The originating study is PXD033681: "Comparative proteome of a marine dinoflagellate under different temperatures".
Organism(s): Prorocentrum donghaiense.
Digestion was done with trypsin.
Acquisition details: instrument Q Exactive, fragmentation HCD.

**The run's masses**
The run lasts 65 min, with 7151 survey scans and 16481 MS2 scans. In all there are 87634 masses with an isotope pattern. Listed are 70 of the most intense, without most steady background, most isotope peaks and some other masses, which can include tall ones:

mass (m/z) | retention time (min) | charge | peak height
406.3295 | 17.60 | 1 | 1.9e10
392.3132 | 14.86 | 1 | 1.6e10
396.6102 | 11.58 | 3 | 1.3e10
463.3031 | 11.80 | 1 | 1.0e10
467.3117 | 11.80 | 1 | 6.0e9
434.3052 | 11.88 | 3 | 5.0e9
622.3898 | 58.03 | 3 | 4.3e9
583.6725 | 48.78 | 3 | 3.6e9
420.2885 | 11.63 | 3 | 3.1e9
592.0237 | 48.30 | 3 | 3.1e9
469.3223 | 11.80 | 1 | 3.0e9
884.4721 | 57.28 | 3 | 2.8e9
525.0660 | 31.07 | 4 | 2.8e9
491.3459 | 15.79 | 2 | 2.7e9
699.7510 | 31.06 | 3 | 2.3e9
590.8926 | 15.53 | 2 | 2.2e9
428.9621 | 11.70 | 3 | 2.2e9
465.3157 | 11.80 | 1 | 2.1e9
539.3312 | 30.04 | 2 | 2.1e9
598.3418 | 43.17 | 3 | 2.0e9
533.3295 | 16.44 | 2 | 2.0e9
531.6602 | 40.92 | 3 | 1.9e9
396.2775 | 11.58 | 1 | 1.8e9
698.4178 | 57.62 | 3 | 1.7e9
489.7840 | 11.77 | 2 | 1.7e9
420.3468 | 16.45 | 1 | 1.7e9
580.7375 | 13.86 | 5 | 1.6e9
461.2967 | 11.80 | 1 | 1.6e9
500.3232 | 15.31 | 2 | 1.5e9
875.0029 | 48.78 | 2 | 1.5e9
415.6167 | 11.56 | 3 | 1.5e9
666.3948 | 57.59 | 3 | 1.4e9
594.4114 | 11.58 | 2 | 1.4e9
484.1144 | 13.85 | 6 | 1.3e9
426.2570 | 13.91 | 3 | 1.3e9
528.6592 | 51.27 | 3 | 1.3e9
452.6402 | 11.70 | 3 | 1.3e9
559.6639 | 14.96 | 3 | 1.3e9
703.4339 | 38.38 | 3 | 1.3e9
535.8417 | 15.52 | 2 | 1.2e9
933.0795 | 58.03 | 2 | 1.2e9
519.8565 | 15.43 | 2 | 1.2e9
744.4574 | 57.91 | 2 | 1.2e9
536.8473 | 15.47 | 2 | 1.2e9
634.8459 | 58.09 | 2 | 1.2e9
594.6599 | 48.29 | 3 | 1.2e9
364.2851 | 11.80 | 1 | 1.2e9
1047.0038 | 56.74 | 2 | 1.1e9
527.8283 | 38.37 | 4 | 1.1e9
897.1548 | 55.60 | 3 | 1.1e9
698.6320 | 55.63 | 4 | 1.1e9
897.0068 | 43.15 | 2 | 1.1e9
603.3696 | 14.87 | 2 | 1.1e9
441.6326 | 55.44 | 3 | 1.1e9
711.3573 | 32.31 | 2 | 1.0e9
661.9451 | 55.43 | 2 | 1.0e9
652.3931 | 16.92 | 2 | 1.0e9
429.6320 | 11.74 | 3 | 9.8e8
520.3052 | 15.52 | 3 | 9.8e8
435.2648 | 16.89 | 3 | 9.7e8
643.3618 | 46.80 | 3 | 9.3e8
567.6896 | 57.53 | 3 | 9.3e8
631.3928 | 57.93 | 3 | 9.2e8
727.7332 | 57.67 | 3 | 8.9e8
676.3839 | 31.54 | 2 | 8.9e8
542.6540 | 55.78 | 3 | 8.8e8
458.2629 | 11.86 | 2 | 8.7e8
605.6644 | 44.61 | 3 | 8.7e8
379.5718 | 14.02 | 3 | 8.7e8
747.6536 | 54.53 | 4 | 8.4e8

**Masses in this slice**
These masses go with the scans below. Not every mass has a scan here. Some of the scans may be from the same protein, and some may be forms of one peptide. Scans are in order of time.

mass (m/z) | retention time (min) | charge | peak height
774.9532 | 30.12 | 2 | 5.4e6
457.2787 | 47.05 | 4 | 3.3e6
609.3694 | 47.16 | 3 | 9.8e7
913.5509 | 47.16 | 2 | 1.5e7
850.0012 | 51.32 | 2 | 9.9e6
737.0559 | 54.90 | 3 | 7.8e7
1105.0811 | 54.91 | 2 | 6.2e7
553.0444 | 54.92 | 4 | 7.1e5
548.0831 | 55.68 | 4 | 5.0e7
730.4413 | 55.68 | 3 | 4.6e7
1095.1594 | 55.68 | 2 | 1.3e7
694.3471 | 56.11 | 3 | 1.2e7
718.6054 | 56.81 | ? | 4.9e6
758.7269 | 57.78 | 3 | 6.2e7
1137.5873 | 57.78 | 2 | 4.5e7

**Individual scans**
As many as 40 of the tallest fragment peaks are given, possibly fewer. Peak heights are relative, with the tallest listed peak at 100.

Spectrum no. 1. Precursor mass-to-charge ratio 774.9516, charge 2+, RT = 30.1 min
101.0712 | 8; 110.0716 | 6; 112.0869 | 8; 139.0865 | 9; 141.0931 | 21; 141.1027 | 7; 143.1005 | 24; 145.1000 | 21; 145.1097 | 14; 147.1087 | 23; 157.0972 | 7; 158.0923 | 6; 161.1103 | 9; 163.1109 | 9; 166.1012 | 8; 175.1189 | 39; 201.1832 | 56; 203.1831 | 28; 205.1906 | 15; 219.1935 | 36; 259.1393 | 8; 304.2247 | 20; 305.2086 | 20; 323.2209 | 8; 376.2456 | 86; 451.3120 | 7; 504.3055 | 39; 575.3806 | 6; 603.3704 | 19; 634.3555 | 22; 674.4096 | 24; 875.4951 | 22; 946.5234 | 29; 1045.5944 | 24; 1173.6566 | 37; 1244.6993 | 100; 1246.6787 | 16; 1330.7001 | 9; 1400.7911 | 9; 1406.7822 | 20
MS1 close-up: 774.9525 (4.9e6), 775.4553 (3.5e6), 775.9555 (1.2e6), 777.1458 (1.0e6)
Shortlist: {"[iTRAQ8plex]-AQVALQSASLTR": "99%"}
Protein: Uncharacterized protein (PCOR1329_LOCUS60932, A0ABN9VT98, Prorocentrum cordatum)
Ions assigned: 376.2456 [b1]; 175.1189 [y1]; 504.3055 [b2]; 1173.6566 [y11]; 946.5234 [y9]; 1045.5944 [y10]; 674.4096 [b4]; 875.4951 [y8]; 634.3555 [y6]; 305.2086 [intact tag]; 603.3704 [b3]; 101.0712 [imm Q]; 259.1393 [y2-NH3]; 112.0869 [imm R-NH3]; 575.3806 [a3]; 158.0923 [y1-NH3]

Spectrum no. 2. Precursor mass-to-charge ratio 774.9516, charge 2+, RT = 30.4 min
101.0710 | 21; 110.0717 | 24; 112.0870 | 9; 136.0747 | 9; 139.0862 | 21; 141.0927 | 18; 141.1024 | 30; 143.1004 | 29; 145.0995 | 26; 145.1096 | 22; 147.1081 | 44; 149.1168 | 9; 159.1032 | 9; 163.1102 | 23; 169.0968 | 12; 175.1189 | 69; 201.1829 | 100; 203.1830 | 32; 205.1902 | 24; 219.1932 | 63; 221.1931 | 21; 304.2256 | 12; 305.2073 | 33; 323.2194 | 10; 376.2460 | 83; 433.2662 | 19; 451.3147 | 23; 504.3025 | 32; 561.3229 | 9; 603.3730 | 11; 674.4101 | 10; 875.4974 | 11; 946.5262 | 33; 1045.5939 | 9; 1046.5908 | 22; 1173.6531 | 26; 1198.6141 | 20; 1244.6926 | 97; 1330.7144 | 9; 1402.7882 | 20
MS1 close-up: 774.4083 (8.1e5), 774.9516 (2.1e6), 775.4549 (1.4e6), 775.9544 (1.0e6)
The same precursor as scan 1 and at about the same time. The peaks in common include scan 1's b2, b3, b4, y1, y8, y9, y10 and y11.
Shortlist: {"[iTRAQ8plex]-AQVALQSASLTR": "80%"}
Protein: Uncharacterized protein (PCOR1329_LOCUS60932, A0ABN9VT98, Prorocentrum cordatum), if the peptide is right
Ions assigned: 376.2460 [b1]; 175.1189 [y1]; 946.5262 [y9]; 504.3025 [b2]; 1173.6531 [y11]; 101.0710 [imm Q]; 603.3730 [b3]; 875.4974 [y8]; 674.4101 [b4]; 1045.5939 [y10]; 112.0870 [imm R-NH3]

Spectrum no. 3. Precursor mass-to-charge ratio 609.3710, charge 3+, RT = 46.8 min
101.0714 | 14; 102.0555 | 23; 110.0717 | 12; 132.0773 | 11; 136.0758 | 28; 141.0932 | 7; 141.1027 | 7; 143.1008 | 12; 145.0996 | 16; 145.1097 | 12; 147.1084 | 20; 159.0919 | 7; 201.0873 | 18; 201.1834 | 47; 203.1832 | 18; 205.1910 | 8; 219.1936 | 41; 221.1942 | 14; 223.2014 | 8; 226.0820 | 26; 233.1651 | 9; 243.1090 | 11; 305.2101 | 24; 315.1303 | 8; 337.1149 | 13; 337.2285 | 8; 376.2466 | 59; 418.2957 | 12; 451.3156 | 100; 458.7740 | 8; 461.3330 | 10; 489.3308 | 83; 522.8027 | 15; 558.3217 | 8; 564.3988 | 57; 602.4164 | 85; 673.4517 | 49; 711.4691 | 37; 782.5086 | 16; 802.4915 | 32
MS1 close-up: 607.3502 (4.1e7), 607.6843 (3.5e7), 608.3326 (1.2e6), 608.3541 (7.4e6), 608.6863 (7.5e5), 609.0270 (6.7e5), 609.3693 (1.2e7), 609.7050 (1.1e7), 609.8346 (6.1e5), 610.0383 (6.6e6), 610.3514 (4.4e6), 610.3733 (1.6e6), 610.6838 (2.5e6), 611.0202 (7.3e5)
Shortlist: {"[iTRAQ8plex]-ALLAENQAFLK[iTRAQ8plex]": "99%"}
Protein: Uncharacterized protein (PCOR1329_LOCUS60932, A0ABN9VT98, Prorocentrum cordatum)
Ions assigned: 451.3156 [y1]; 602.4164 [b3]; 489.3308 [b2]; 376.2466 [b1]; 564.3988 [y2]; 673.4517 [b4]; 711.4691 [y3]; 802.4915 [b5]; 305.2101 [intact tag]; 102.0555 [imm E]; 201.0873 [internal-AE]; 782.5086 [y4]; 101.0714 [imm Q]; 243.1090 [internal-NQ]; 461.3330 [a2]; 315.1303 [internal-AEN]

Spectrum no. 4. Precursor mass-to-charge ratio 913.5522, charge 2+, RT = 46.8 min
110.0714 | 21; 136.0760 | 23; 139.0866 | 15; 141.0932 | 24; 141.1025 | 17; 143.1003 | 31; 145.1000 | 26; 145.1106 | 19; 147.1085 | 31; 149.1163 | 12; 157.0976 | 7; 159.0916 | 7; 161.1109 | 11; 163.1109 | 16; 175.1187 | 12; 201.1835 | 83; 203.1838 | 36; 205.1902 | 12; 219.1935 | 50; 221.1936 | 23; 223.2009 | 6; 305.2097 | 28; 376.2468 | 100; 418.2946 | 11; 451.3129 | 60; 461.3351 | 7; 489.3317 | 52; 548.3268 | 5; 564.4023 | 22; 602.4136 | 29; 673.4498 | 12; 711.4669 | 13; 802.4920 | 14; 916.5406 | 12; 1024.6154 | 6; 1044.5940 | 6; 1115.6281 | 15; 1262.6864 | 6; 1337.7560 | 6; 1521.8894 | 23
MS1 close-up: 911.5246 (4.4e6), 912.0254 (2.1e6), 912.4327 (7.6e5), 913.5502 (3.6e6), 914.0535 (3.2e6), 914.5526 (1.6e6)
The same neutral mass as scan 3, at another charge and at about the same time. Shared peaks include scan 3's b1, b2, b3, b4, b5, y1, y2 and y3.
Shortlist: {"[iTRAQ8plex]-ALLAENQAFLK[iTRAQ8plex]": "99%"}
Protein: Uncharacterized protein (PCOR1329_LOCUS60932, A0ABN9VT98, Prorocentrum cordatum)
Ions assigned: 376.2468 [b1]; 451.3129 [y1]; 489.3317 [b2]; 602.4136 [b3]; 305.2097 [intact tag]; 564.4023 [y2]; 1115.6281 [b8]; 802.4920 [b5]; 711.4669 [y3]; 916.5406 [b6]; 673.4498 [b4]; 461.3351 [a2]; 1262.6864 [b9]; 1337.7560 [y9]; 1044.5940 [b7]; 1024.6154 [y6]

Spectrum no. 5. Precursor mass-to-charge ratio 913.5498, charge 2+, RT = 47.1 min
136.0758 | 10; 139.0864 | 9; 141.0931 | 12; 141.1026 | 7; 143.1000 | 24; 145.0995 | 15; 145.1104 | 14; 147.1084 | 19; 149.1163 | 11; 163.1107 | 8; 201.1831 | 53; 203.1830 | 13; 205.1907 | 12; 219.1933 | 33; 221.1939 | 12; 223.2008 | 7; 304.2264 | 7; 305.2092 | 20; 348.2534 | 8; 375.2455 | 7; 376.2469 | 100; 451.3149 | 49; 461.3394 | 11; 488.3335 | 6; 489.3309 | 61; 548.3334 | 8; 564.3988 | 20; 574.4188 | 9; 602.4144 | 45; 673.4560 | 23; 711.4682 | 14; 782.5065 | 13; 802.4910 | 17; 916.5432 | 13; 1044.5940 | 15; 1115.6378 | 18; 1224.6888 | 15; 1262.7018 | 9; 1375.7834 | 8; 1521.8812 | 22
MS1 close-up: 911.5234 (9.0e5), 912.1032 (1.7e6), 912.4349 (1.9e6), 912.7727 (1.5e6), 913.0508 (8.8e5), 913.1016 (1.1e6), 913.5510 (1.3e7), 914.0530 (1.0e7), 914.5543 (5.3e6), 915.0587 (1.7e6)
Same precursor as scan 4 and at about the same time. The peaks in common include scan 4's b5, b6, b7, b8, b9, y1, y2 and y3.
Shortlist: {"[iTRAQ8plex]-ALLAENQAFLK[iTRAQ8plex]": "99%"}
Protein: Uncharacterized protein (PCOR1329_LOCUS60932, A0ABN9VT98, Prorocentrum cordatum)
Ions assigned: 376.2469 [b1]; 489.3309 [b2]; 451.3149 [y1]; 602.4144 [b3]; 673.4560 [b4]; 564.3988 [y2]; 305.2092 [intact tag]; 1115.6378 [b8]; 802.4910 [b5]; 1044.5940 [b7]; 1224.6888 [y8]; 711.4682 [y3]; 782.5065 [y4]; 916.5432 [b6]; 461.3394 [a2]; 1262.7018 [b9]; 574.4188 [a3]; 348.2534 [a1]; 1375.7834 [b10]

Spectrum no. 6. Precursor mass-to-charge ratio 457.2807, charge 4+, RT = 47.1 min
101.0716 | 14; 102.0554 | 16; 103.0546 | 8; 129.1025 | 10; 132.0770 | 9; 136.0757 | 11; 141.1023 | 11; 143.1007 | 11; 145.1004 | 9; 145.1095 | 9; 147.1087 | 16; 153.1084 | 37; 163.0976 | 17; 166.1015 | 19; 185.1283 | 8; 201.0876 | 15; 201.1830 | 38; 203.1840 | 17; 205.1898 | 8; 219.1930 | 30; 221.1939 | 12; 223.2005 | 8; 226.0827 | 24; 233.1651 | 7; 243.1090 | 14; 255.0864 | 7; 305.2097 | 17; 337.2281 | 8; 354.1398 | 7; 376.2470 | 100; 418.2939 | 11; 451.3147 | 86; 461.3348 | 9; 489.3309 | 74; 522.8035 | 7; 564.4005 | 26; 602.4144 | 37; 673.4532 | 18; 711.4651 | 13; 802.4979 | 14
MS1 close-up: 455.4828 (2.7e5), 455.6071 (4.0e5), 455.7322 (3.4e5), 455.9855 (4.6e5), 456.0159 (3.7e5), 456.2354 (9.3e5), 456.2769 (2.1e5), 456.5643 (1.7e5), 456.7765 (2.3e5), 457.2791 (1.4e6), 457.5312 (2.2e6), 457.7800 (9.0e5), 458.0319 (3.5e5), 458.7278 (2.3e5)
Same neutral mass as scan 3, in a different charge state and at about the same time. The peaks in common include that scan's b1, b2, b3, b4, b5, y1, y2 and y3.
Shortlist: {"[iTRAQ8plex]-ALLAENQAFLK[iTRAQ8plex]": "99%"}
Protein: Uncharacterized protein (PCOR1329_LOCUS60932, A0ABN9VT98, Prorocentrum cordatum)
Ions assigned: 376.2470 [b1]; 451.3147 [y1]; 489.3309 [b2]; 602.4144 [b3]; 564.4005 [y2]; 673.4532 [b4]; 305.2097 [intact tag]; 102.0554 [imm E]; 201.0876 [internal-AE]; 101.0716 [imm Q]; 243.1090 [internal-NQ]; 802.4979 [b5]; 711.4651 [y3]; 461.3348 [a2]; 185.1283 [internal-LA]

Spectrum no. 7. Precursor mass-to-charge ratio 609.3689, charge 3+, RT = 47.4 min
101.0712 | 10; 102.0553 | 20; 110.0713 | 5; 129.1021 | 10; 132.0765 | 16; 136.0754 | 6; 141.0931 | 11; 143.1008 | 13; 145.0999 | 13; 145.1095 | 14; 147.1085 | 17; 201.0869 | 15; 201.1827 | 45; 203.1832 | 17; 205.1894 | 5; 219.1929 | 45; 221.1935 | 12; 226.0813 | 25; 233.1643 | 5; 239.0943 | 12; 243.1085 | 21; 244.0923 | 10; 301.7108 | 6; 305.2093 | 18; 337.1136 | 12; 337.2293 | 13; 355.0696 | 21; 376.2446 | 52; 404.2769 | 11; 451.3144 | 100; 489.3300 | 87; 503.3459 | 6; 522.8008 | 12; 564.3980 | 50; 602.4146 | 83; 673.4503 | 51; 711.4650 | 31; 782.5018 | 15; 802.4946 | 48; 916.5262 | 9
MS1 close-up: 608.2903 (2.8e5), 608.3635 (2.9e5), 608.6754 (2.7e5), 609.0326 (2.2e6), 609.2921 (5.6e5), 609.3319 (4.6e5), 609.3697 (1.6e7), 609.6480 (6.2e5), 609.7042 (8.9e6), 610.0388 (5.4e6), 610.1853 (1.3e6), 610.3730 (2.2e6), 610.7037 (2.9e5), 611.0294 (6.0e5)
The same neutral mass as scan 5, in a different charge state and at about the same time. Shared peaks include that scan's b3, b4, b5, b6, y1, y2, y3 and y4.
Shortlist: {"[iTRAQ8plex]-ALLAENQAFLK[iTRAQ8plex]": "99%"}
Protein: Uncharacterized protein (PCOR1329_LOCUS60932, A0ABN9VT98, Prorocentrum cordatum)
Ions assigned: 451.3144 [y1]; 489.3300 [b2]; 602.4146 [b3]; 376.2446 [b1]; 673.4503 [b4]; 564.3980 [y2]; 802.4946 [b5]; 711.4650 [y3]; 226.0813 [internal-EN-H2O]; 243.1085 [internal-NQ]; 102.0553 [imm E]; 305.2093 [intact tag]; 201.0869 [internal-AE]; 782.5018 [y4]; 101.0712 [imm Q]; 244.0923 [internal-EN]; 916.5262 [b6]

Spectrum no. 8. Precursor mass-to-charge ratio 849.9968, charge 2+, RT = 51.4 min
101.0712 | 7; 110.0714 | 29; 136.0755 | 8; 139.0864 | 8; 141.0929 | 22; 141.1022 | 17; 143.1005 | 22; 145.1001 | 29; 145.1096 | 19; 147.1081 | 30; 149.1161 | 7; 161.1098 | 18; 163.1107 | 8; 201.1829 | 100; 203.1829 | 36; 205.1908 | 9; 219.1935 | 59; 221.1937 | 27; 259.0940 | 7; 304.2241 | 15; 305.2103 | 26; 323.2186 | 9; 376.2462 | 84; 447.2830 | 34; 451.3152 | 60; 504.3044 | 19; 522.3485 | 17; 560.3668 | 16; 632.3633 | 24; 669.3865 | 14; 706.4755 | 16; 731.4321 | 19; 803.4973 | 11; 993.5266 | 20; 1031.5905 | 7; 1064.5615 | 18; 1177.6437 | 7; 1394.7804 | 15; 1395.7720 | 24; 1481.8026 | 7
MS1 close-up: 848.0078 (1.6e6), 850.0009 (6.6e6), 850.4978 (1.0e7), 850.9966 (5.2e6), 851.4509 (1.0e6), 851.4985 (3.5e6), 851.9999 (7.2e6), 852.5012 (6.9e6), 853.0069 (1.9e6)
Shortlist: {"[iTRAQ8plex]-AQQVFDALAK[iTRAQ8plex]": "90%"}
Protein: AD domain-containing protein (PCOR1329_LOCUS42314, A0ABN9TU00, Prorocentrum cordatum)
Ions assigned: 376.2462 [b1]; 451.3152 [y1]; 305.2103 [intact tag]; 632.3633 [b3]; 993.5266 [b6]; 504.3044 [b2]; 731.4321 [b4]; 1064.5615 [b7]; 522.3485 [y2]; 706.4755 [y4]; 803.4973 [y5-H2O]; 1177.6437 [b8]; 101.0712 [imm Q]

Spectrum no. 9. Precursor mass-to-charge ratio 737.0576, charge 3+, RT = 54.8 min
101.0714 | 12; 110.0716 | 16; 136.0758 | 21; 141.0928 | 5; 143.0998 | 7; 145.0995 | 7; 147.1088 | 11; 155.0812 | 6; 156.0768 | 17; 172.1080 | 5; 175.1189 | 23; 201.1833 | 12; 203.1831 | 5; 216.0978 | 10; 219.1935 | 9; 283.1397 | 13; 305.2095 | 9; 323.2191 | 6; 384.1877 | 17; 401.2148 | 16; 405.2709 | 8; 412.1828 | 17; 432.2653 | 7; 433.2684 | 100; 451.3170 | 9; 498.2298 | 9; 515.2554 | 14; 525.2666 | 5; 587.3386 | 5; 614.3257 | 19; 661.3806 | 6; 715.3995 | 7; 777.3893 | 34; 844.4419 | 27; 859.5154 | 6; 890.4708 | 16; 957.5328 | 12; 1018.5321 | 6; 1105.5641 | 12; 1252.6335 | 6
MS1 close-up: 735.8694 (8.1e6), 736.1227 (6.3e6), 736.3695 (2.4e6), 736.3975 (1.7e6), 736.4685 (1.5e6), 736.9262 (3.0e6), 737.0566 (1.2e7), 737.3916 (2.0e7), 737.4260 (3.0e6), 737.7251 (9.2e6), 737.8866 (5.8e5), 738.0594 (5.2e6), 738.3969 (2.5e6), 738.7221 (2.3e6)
Shortlist: {"[iTRAQ8plex]-QPGQELFSQLYVNPER": "99%"}
Protein: Uncharacterized protein (PCOR1329_LOCUS34230, A0ABN9T029, Prorocentrum cordatum)
Ions assigned: 433.2684 [b1]; 777.3893 [y6]; 844.4419 [b5]; 175.1189 [y1]; 136.0758 [imm Y]; 614.3257 [y5]; 384.1877 [y3-NH3]; 412.1828 [internal-PGQE]; 890.4708 [y7]; 401.2148 [y3]; 515.2554 [y4]; 283.1397 [internal-PGQ]; 957.5328 [b6]; 101.0714 [imm Q]; 1105.5641 [y9]; 216.0978 [internal-SQ]; 498.2298 [y4-NH3]; 405.2709 [a1]; 715.3995 [b4]; 1252.6335 [y10]; 1018.5321 [y8]; 155.0812 [internal-PG]; 525.2666 [internal-PGQEL]; 587.3386 [b3]

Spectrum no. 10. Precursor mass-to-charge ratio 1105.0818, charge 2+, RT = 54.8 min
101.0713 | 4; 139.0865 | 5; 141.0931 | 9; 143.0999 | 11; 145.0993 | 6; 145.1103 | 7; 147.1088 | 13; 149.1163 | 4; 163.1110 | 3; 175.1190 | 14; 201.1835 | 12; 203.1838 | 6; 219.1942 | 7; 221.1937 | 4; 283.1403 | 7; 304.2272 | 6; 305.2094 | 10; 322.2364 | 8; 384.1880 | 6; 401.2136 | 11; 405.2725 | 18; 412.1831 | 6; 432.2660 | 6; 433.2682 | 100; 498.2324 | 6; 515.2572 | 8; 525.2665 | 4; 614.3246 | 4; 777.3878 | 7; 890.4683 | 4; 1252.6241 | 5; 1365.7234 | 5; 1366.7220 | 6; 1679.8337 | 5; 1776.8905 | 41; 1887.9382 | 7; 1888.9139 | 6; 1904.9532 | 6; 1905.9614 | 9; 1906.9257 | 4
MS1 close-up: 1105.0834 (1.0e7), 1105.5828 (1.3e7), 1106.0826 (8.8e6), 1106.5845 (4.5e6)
Same neutral mass as scan 9, at another charge and at about the same time. Shared peaks include that scan's b1, y1, y3, y4, y5, y6, y7 and y10.
Shortlist: {"[iTRAQ8plex]-QPGQELFSQLYVNPER": "99%"}
Protein: Uncharacterized protein (PCOR1329_LOCUS34230, A0ABN9T029, Prorocentrum cordatum)
Ions assigned: 433.2682 [b1]; 1776.8905 [y15]; 405.2725 [a1]; 175.1190 [y1]; 401.2136 [y3]; 305.2094 [intact tag]; 515.2572 [y4]; 283.1403 [internal-PGQ]; 777.3878 [y6]; 384.1880 [y3-NH3]; 498.2324 [y4-NH3]; 1366.7220 [y11 13C]; 412.1831 [internal-PGQE]; 1252.6241 [y10]; 1365.7234 [y11]; 1679.8337 [y14]; 525.2665 [internal-PGQEL]; 890.4683 [y7]; 101.0713 [imm Q]; 614.3246 [y5]

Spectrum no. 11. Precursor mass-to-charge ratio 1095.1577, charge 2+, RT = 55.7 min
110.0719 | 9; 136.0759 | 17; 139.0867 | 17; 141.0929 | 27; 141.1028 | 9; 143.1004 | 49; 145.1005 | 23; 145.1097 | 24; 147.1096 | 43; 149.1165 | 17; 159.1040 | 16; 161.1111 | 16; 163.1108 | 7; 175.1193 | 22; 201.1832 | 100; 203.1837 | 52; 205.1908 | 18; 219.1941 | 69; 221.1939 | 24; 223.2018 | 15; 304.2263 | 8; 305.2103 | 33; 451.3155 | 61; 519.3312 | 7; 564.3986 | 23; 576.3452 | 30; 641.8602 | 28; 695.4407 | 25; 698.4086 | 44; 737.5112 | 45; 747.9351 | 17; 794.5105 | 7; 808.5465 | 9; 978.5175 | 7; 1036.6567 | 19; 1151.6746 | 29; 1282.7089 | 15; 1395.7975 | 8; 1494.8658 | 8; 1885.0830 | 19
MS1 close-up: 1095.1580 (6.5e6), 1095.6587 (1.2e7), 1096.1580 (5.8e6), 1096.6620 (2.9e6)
Shortlist: {"[iTRAQ8plex]-K[iTRAQ8plex]AIDDMIVMLK[iTRAQ8plex]": "99%"}
Protein: Uncharacterized protein (PCOR1329_LOCUS60932, A0ABN9VT98, Prorocentrum cordatum)
Ions assigned: 451.3155 [y1]; 737.5112 [b1]; 698.4086 [b7 2+]; 305.2103 [intact tag]; 576.3452 [b5 2+]; 1151.6746 [b5]; 641.8602 [b6 2+]; 695.4407 [y3]; 564.3986 [y2]; 1036.6567 [b4]; 747.9351 [b8 2+]; 1282.7089 [b6]; 808.5465 [b2]; 1494.8658 [b8]; 1395.7975 [b7]; 794.5105 [y4]

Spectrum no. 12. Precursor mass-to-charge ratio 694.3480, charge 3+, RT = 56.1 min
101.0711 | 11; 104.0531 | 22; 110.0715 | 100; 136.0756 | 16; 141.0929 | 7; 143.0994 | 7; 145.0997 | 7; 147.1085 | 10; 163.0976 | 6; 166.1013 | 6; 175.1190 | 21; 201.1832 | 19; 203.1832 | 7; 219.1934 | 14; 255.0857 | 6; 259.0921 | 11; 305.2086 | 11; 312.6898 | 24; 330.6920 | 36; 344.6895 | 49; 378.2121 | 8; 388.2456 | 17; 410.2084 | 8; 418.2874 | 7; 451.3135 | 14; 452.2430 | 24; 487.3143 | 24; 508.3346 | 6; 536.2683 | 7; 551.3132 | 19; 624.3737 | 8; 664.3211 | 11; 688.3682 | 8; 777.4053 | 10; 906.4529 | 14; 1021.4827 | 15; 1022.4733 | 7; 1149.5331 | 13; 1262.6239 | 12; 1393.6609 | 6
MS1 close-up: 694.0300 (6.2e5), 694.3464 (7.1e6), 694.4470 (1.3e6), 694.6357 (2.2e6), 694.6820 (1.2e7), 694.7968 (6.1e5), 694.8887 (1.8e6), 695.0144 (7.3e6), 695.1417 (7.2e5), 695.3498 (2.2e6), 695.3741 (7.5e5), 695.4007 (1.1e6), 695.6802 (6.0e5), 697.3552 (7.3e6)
Shortlist: {"[iTRAQ8plex]-M[Oxidation]VHMLQDELQMVMR": "99%"}
Protein: Uncharacterized protein (PCOR1329_LOCUS34230, A0ABN9T029, Prorocentrum cordatum)
Ions assigned: 110.0715 [imm H]; 344.6895 [b3 2+]; 487.3143 [b2-CH4SO]; 452.2430 [b1]; 104.0531 [imm M]; 175.1190 [y1]; 551.3132 [b2]; 1021.4827 [y8]; 906.4529 [y7]; 1149.5331 [y9]; 1262.6239 [y10]; 101.0711 [imm Q]; 305.2086 [intact tag]; 664.3211 [y5]; 777.4053 [y6]; 410.2084 [b4 2+]; 624.3737 [b3-CH4SO]; 688.3682 [b3]; 536.2683 [y4]; 1393.6609 [y11]

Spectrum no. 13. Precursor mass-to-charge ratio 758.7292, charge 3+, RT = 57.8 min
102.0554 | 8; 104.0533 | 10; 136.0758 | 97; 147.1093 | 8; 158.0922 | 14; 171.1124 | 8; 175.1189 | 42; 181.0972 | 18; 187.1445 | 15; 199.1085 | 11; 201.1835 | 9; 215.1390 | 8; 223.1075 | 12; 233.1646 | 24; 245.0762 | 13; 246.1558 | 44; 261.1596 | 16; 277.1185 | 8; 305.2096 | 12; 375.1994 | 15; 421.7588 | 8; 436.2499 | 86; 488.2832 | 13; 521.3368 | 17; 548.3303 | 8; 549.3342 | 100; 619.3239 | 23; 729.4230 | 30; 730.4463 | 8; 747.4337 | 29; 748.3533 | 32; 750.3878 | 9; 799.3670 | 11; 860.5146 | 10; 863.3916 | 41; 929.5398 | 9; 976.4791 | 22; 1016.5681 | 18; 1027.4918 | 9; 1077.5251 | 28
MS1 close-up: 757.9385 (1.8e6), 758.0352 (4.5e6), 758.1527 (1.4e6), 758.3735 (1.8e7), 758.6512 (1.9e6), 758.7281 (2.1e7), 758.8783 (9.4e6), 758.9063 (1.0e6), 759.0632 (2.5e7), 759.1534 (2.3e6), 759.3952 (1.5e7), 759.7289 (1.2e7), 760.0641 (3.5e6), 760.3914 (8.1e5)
Shortlist: {"[iTRAQ8plex]-MLPTLSSYTLDEMLEAR": "99%"}
Protein: Uncharacterized protein (PCOR1329_LOCUS34230, A0ABN9T029, Prorocentrum cordatum)
Ions assigned: 549.3342 [b2]; 136.0758 [imm Y]; 436.2499 [b1]; 246.1558 [y2]; 175.1189 [y1]; 863.3916 [y7]; 748.3533 [y6]; 729.4230 [b4-H2O]; 747.4337 [b4]; 1077.5251 [y9]; 619.3239 [y5]; 976.4791 [y8]; 1016.5681 [b7-H2O]; 181.0972 [internal-PT-H2O]; 521.3368 [a2]; 187.1445 [internal-TL-CO]; 375.1994 [y3]; 158.0922 [y1-NH3]; 245.0762 [internal-DE]; 488.2832 [y4]; 305.2096 [intact tag]; 199.1085 [internal-PT]; 104.0533 [imm M]; 860.5146 [b5]; 929.5398 [b6-H2O]; 215.1390 [internal-TL]; 102.0554 [imm E]; 171.1124 [internal-PT-CO]

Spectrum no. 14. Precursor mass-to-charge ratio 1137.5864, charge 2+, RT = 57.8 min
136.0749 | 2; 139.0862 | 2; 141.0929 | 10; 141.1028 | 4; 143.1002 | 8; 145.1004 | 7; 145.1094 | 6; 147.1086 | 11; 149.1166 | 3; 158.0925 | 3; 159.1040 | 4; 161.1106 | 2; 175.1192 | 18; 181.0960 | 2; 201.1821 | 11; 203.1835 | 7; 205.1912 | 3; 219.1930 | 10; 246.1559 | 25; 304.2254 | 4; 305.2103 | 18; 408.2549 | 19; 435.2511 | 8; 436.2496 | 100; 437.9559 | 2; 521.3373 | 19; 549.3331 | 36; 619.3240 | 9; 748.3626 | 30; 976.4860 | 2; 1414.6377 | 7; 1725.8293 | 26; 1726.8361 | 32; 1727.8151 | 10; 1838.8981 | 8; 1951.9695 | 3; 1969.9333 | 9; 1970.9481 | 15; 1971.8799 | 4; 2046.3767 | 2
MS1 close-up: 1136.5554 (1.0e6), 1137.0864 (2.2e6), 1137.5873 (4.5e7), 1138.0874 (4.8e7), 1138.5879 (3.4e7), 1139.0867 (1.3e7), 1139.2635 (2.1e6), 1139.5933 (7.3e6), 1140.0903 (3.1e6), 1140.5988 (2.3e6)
Same neutral mass as scan 13, in a different charge state and at about the same time. The peaks in common include scan 13's b1, b2, y1, y2, y5, y6 and y8.
Shortlist: {"[iTRAQ8plex]-MLPTLSSYTLDEMLEAR": "99%"}
Protein: Uncharacterized protein (PCOR1329_LOCUS34230, A0ABN9T029, Prorocentrum cordatum)
Ions assigned: 436.2496 [b1]; 549.3331 [b2]; 1726.8361 [y15 13C]; 748.3626 [y6]; 1725.8293 [y15]; 246.1559 [y2]; 521.3373 [a2]; 408.2549 [a1]; 175.1192 [y1]; 305.2103 [intact tag]; 619.3240 [y5]; 1838.8981 [y16]; 1414.6377 [y12]; 158.0925 [y1-NH3]; 976.4860 [y8]; 136.0749 [imm Y]

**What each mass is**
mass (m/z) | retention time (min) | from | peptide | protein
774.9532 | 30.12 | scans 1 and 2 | [iTRAQ8plex]-AQVALQSASLTR | Uncharacterized protein (A0ABN9VT98)
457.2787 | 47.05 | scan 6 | [iTRAQ8plex]-ALLAENQAFLK[iTRAQ8plex] | Uncharacterized protein (A0ABN9VT98)
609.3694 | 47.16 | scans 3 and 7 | [iTRAQ8plex]-ALLAENQAFLK[iTRAQ8plex] | Uncharacterized protein (A0ABN9VT98)
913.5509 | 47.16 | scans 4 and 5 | [iTRAQ8plex]-ALLAENQAFLK[iTRAQ8plex] | Uncharacterized protein (A0ABN9VT98)
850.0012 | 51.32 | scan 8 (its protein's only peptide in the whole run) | [iTRAQ8plex]-AQQVFDALAK[iTRAQ8plex] | AD domain-containing protein (A0ABN9TU00) (rests on one peptide)
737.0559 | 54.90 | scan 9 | [iTRAQ8plex]-QPGQELFSQLYVNPER | Uncharacterized protein (A0ABN9T029)
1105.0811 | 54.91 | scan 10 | [iTRAQ8plex]-QPGQELFSQLYVNPER | Uncharacterized protein (A0ABN9T029)
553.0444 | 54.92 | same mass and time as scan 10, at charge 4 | [iTRAQ8plex]-QPGQELFSQLYVNPER | Uncharacterized protein (A0ABN9T029)
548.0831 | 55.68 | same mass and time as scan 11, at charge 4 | [iTRAQ8plex]-K[iTRAQ8plex]AIDDMIVMLK[iTRAQ8plex] | Uncharacterized protein (A0ABN9VT98)
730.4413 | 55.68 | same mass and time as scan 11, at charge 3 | [iTRAQ8plex]-K[iTRAQ8plex]AIDDMIVMLK[iTRAQ8plex] | Uncharacterized protein (A0ABN9VT98)
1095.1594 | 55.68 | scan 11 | [iTRAQ8plex]-K[iTRAQ8plex]AIDDMIVMLK[iTRAQ8plex] | Uncharacterized protein (A0ABN9VT98)
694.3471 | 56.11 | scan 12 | [iTRAQ8plex]-M[Oxidation]VHMLQDELQMVMR | Uncharacterized protein (A0ABN9T029)
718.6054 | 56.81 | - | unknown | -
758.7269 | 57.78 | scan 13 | [iTRAQ8plex]-MLPTLSSYTLDEMLEAR | Uncharacterized protein (A0ABN9T029)
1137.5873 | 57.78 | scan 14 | [iTRAQ8plex]-MLPTLSSYTLDEMLEAR | Uncharacterized protein (A0ABN9T029)

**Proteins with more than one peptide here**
- Scans 1, 3, 4, 5, 6, 7 and 11: 3 peptides of Uncharacterized protein (PCOR1329_LOCUS60932, A0ABN9VT98, Prorocentrum cordatum). These scans cover residues 370-380, 483-493 and 555-566 of its 760 residues. Scan 2 may belong here too.
- Scans 9, 10, 12, 13 and 14: 3 peptides of Uncharacterized protein (PCOR1329_LOCUS34230, A0ABN9T029, Prorocentrum cordatum). These scans cover residues 227-259 and 453-466 of its 512 residues.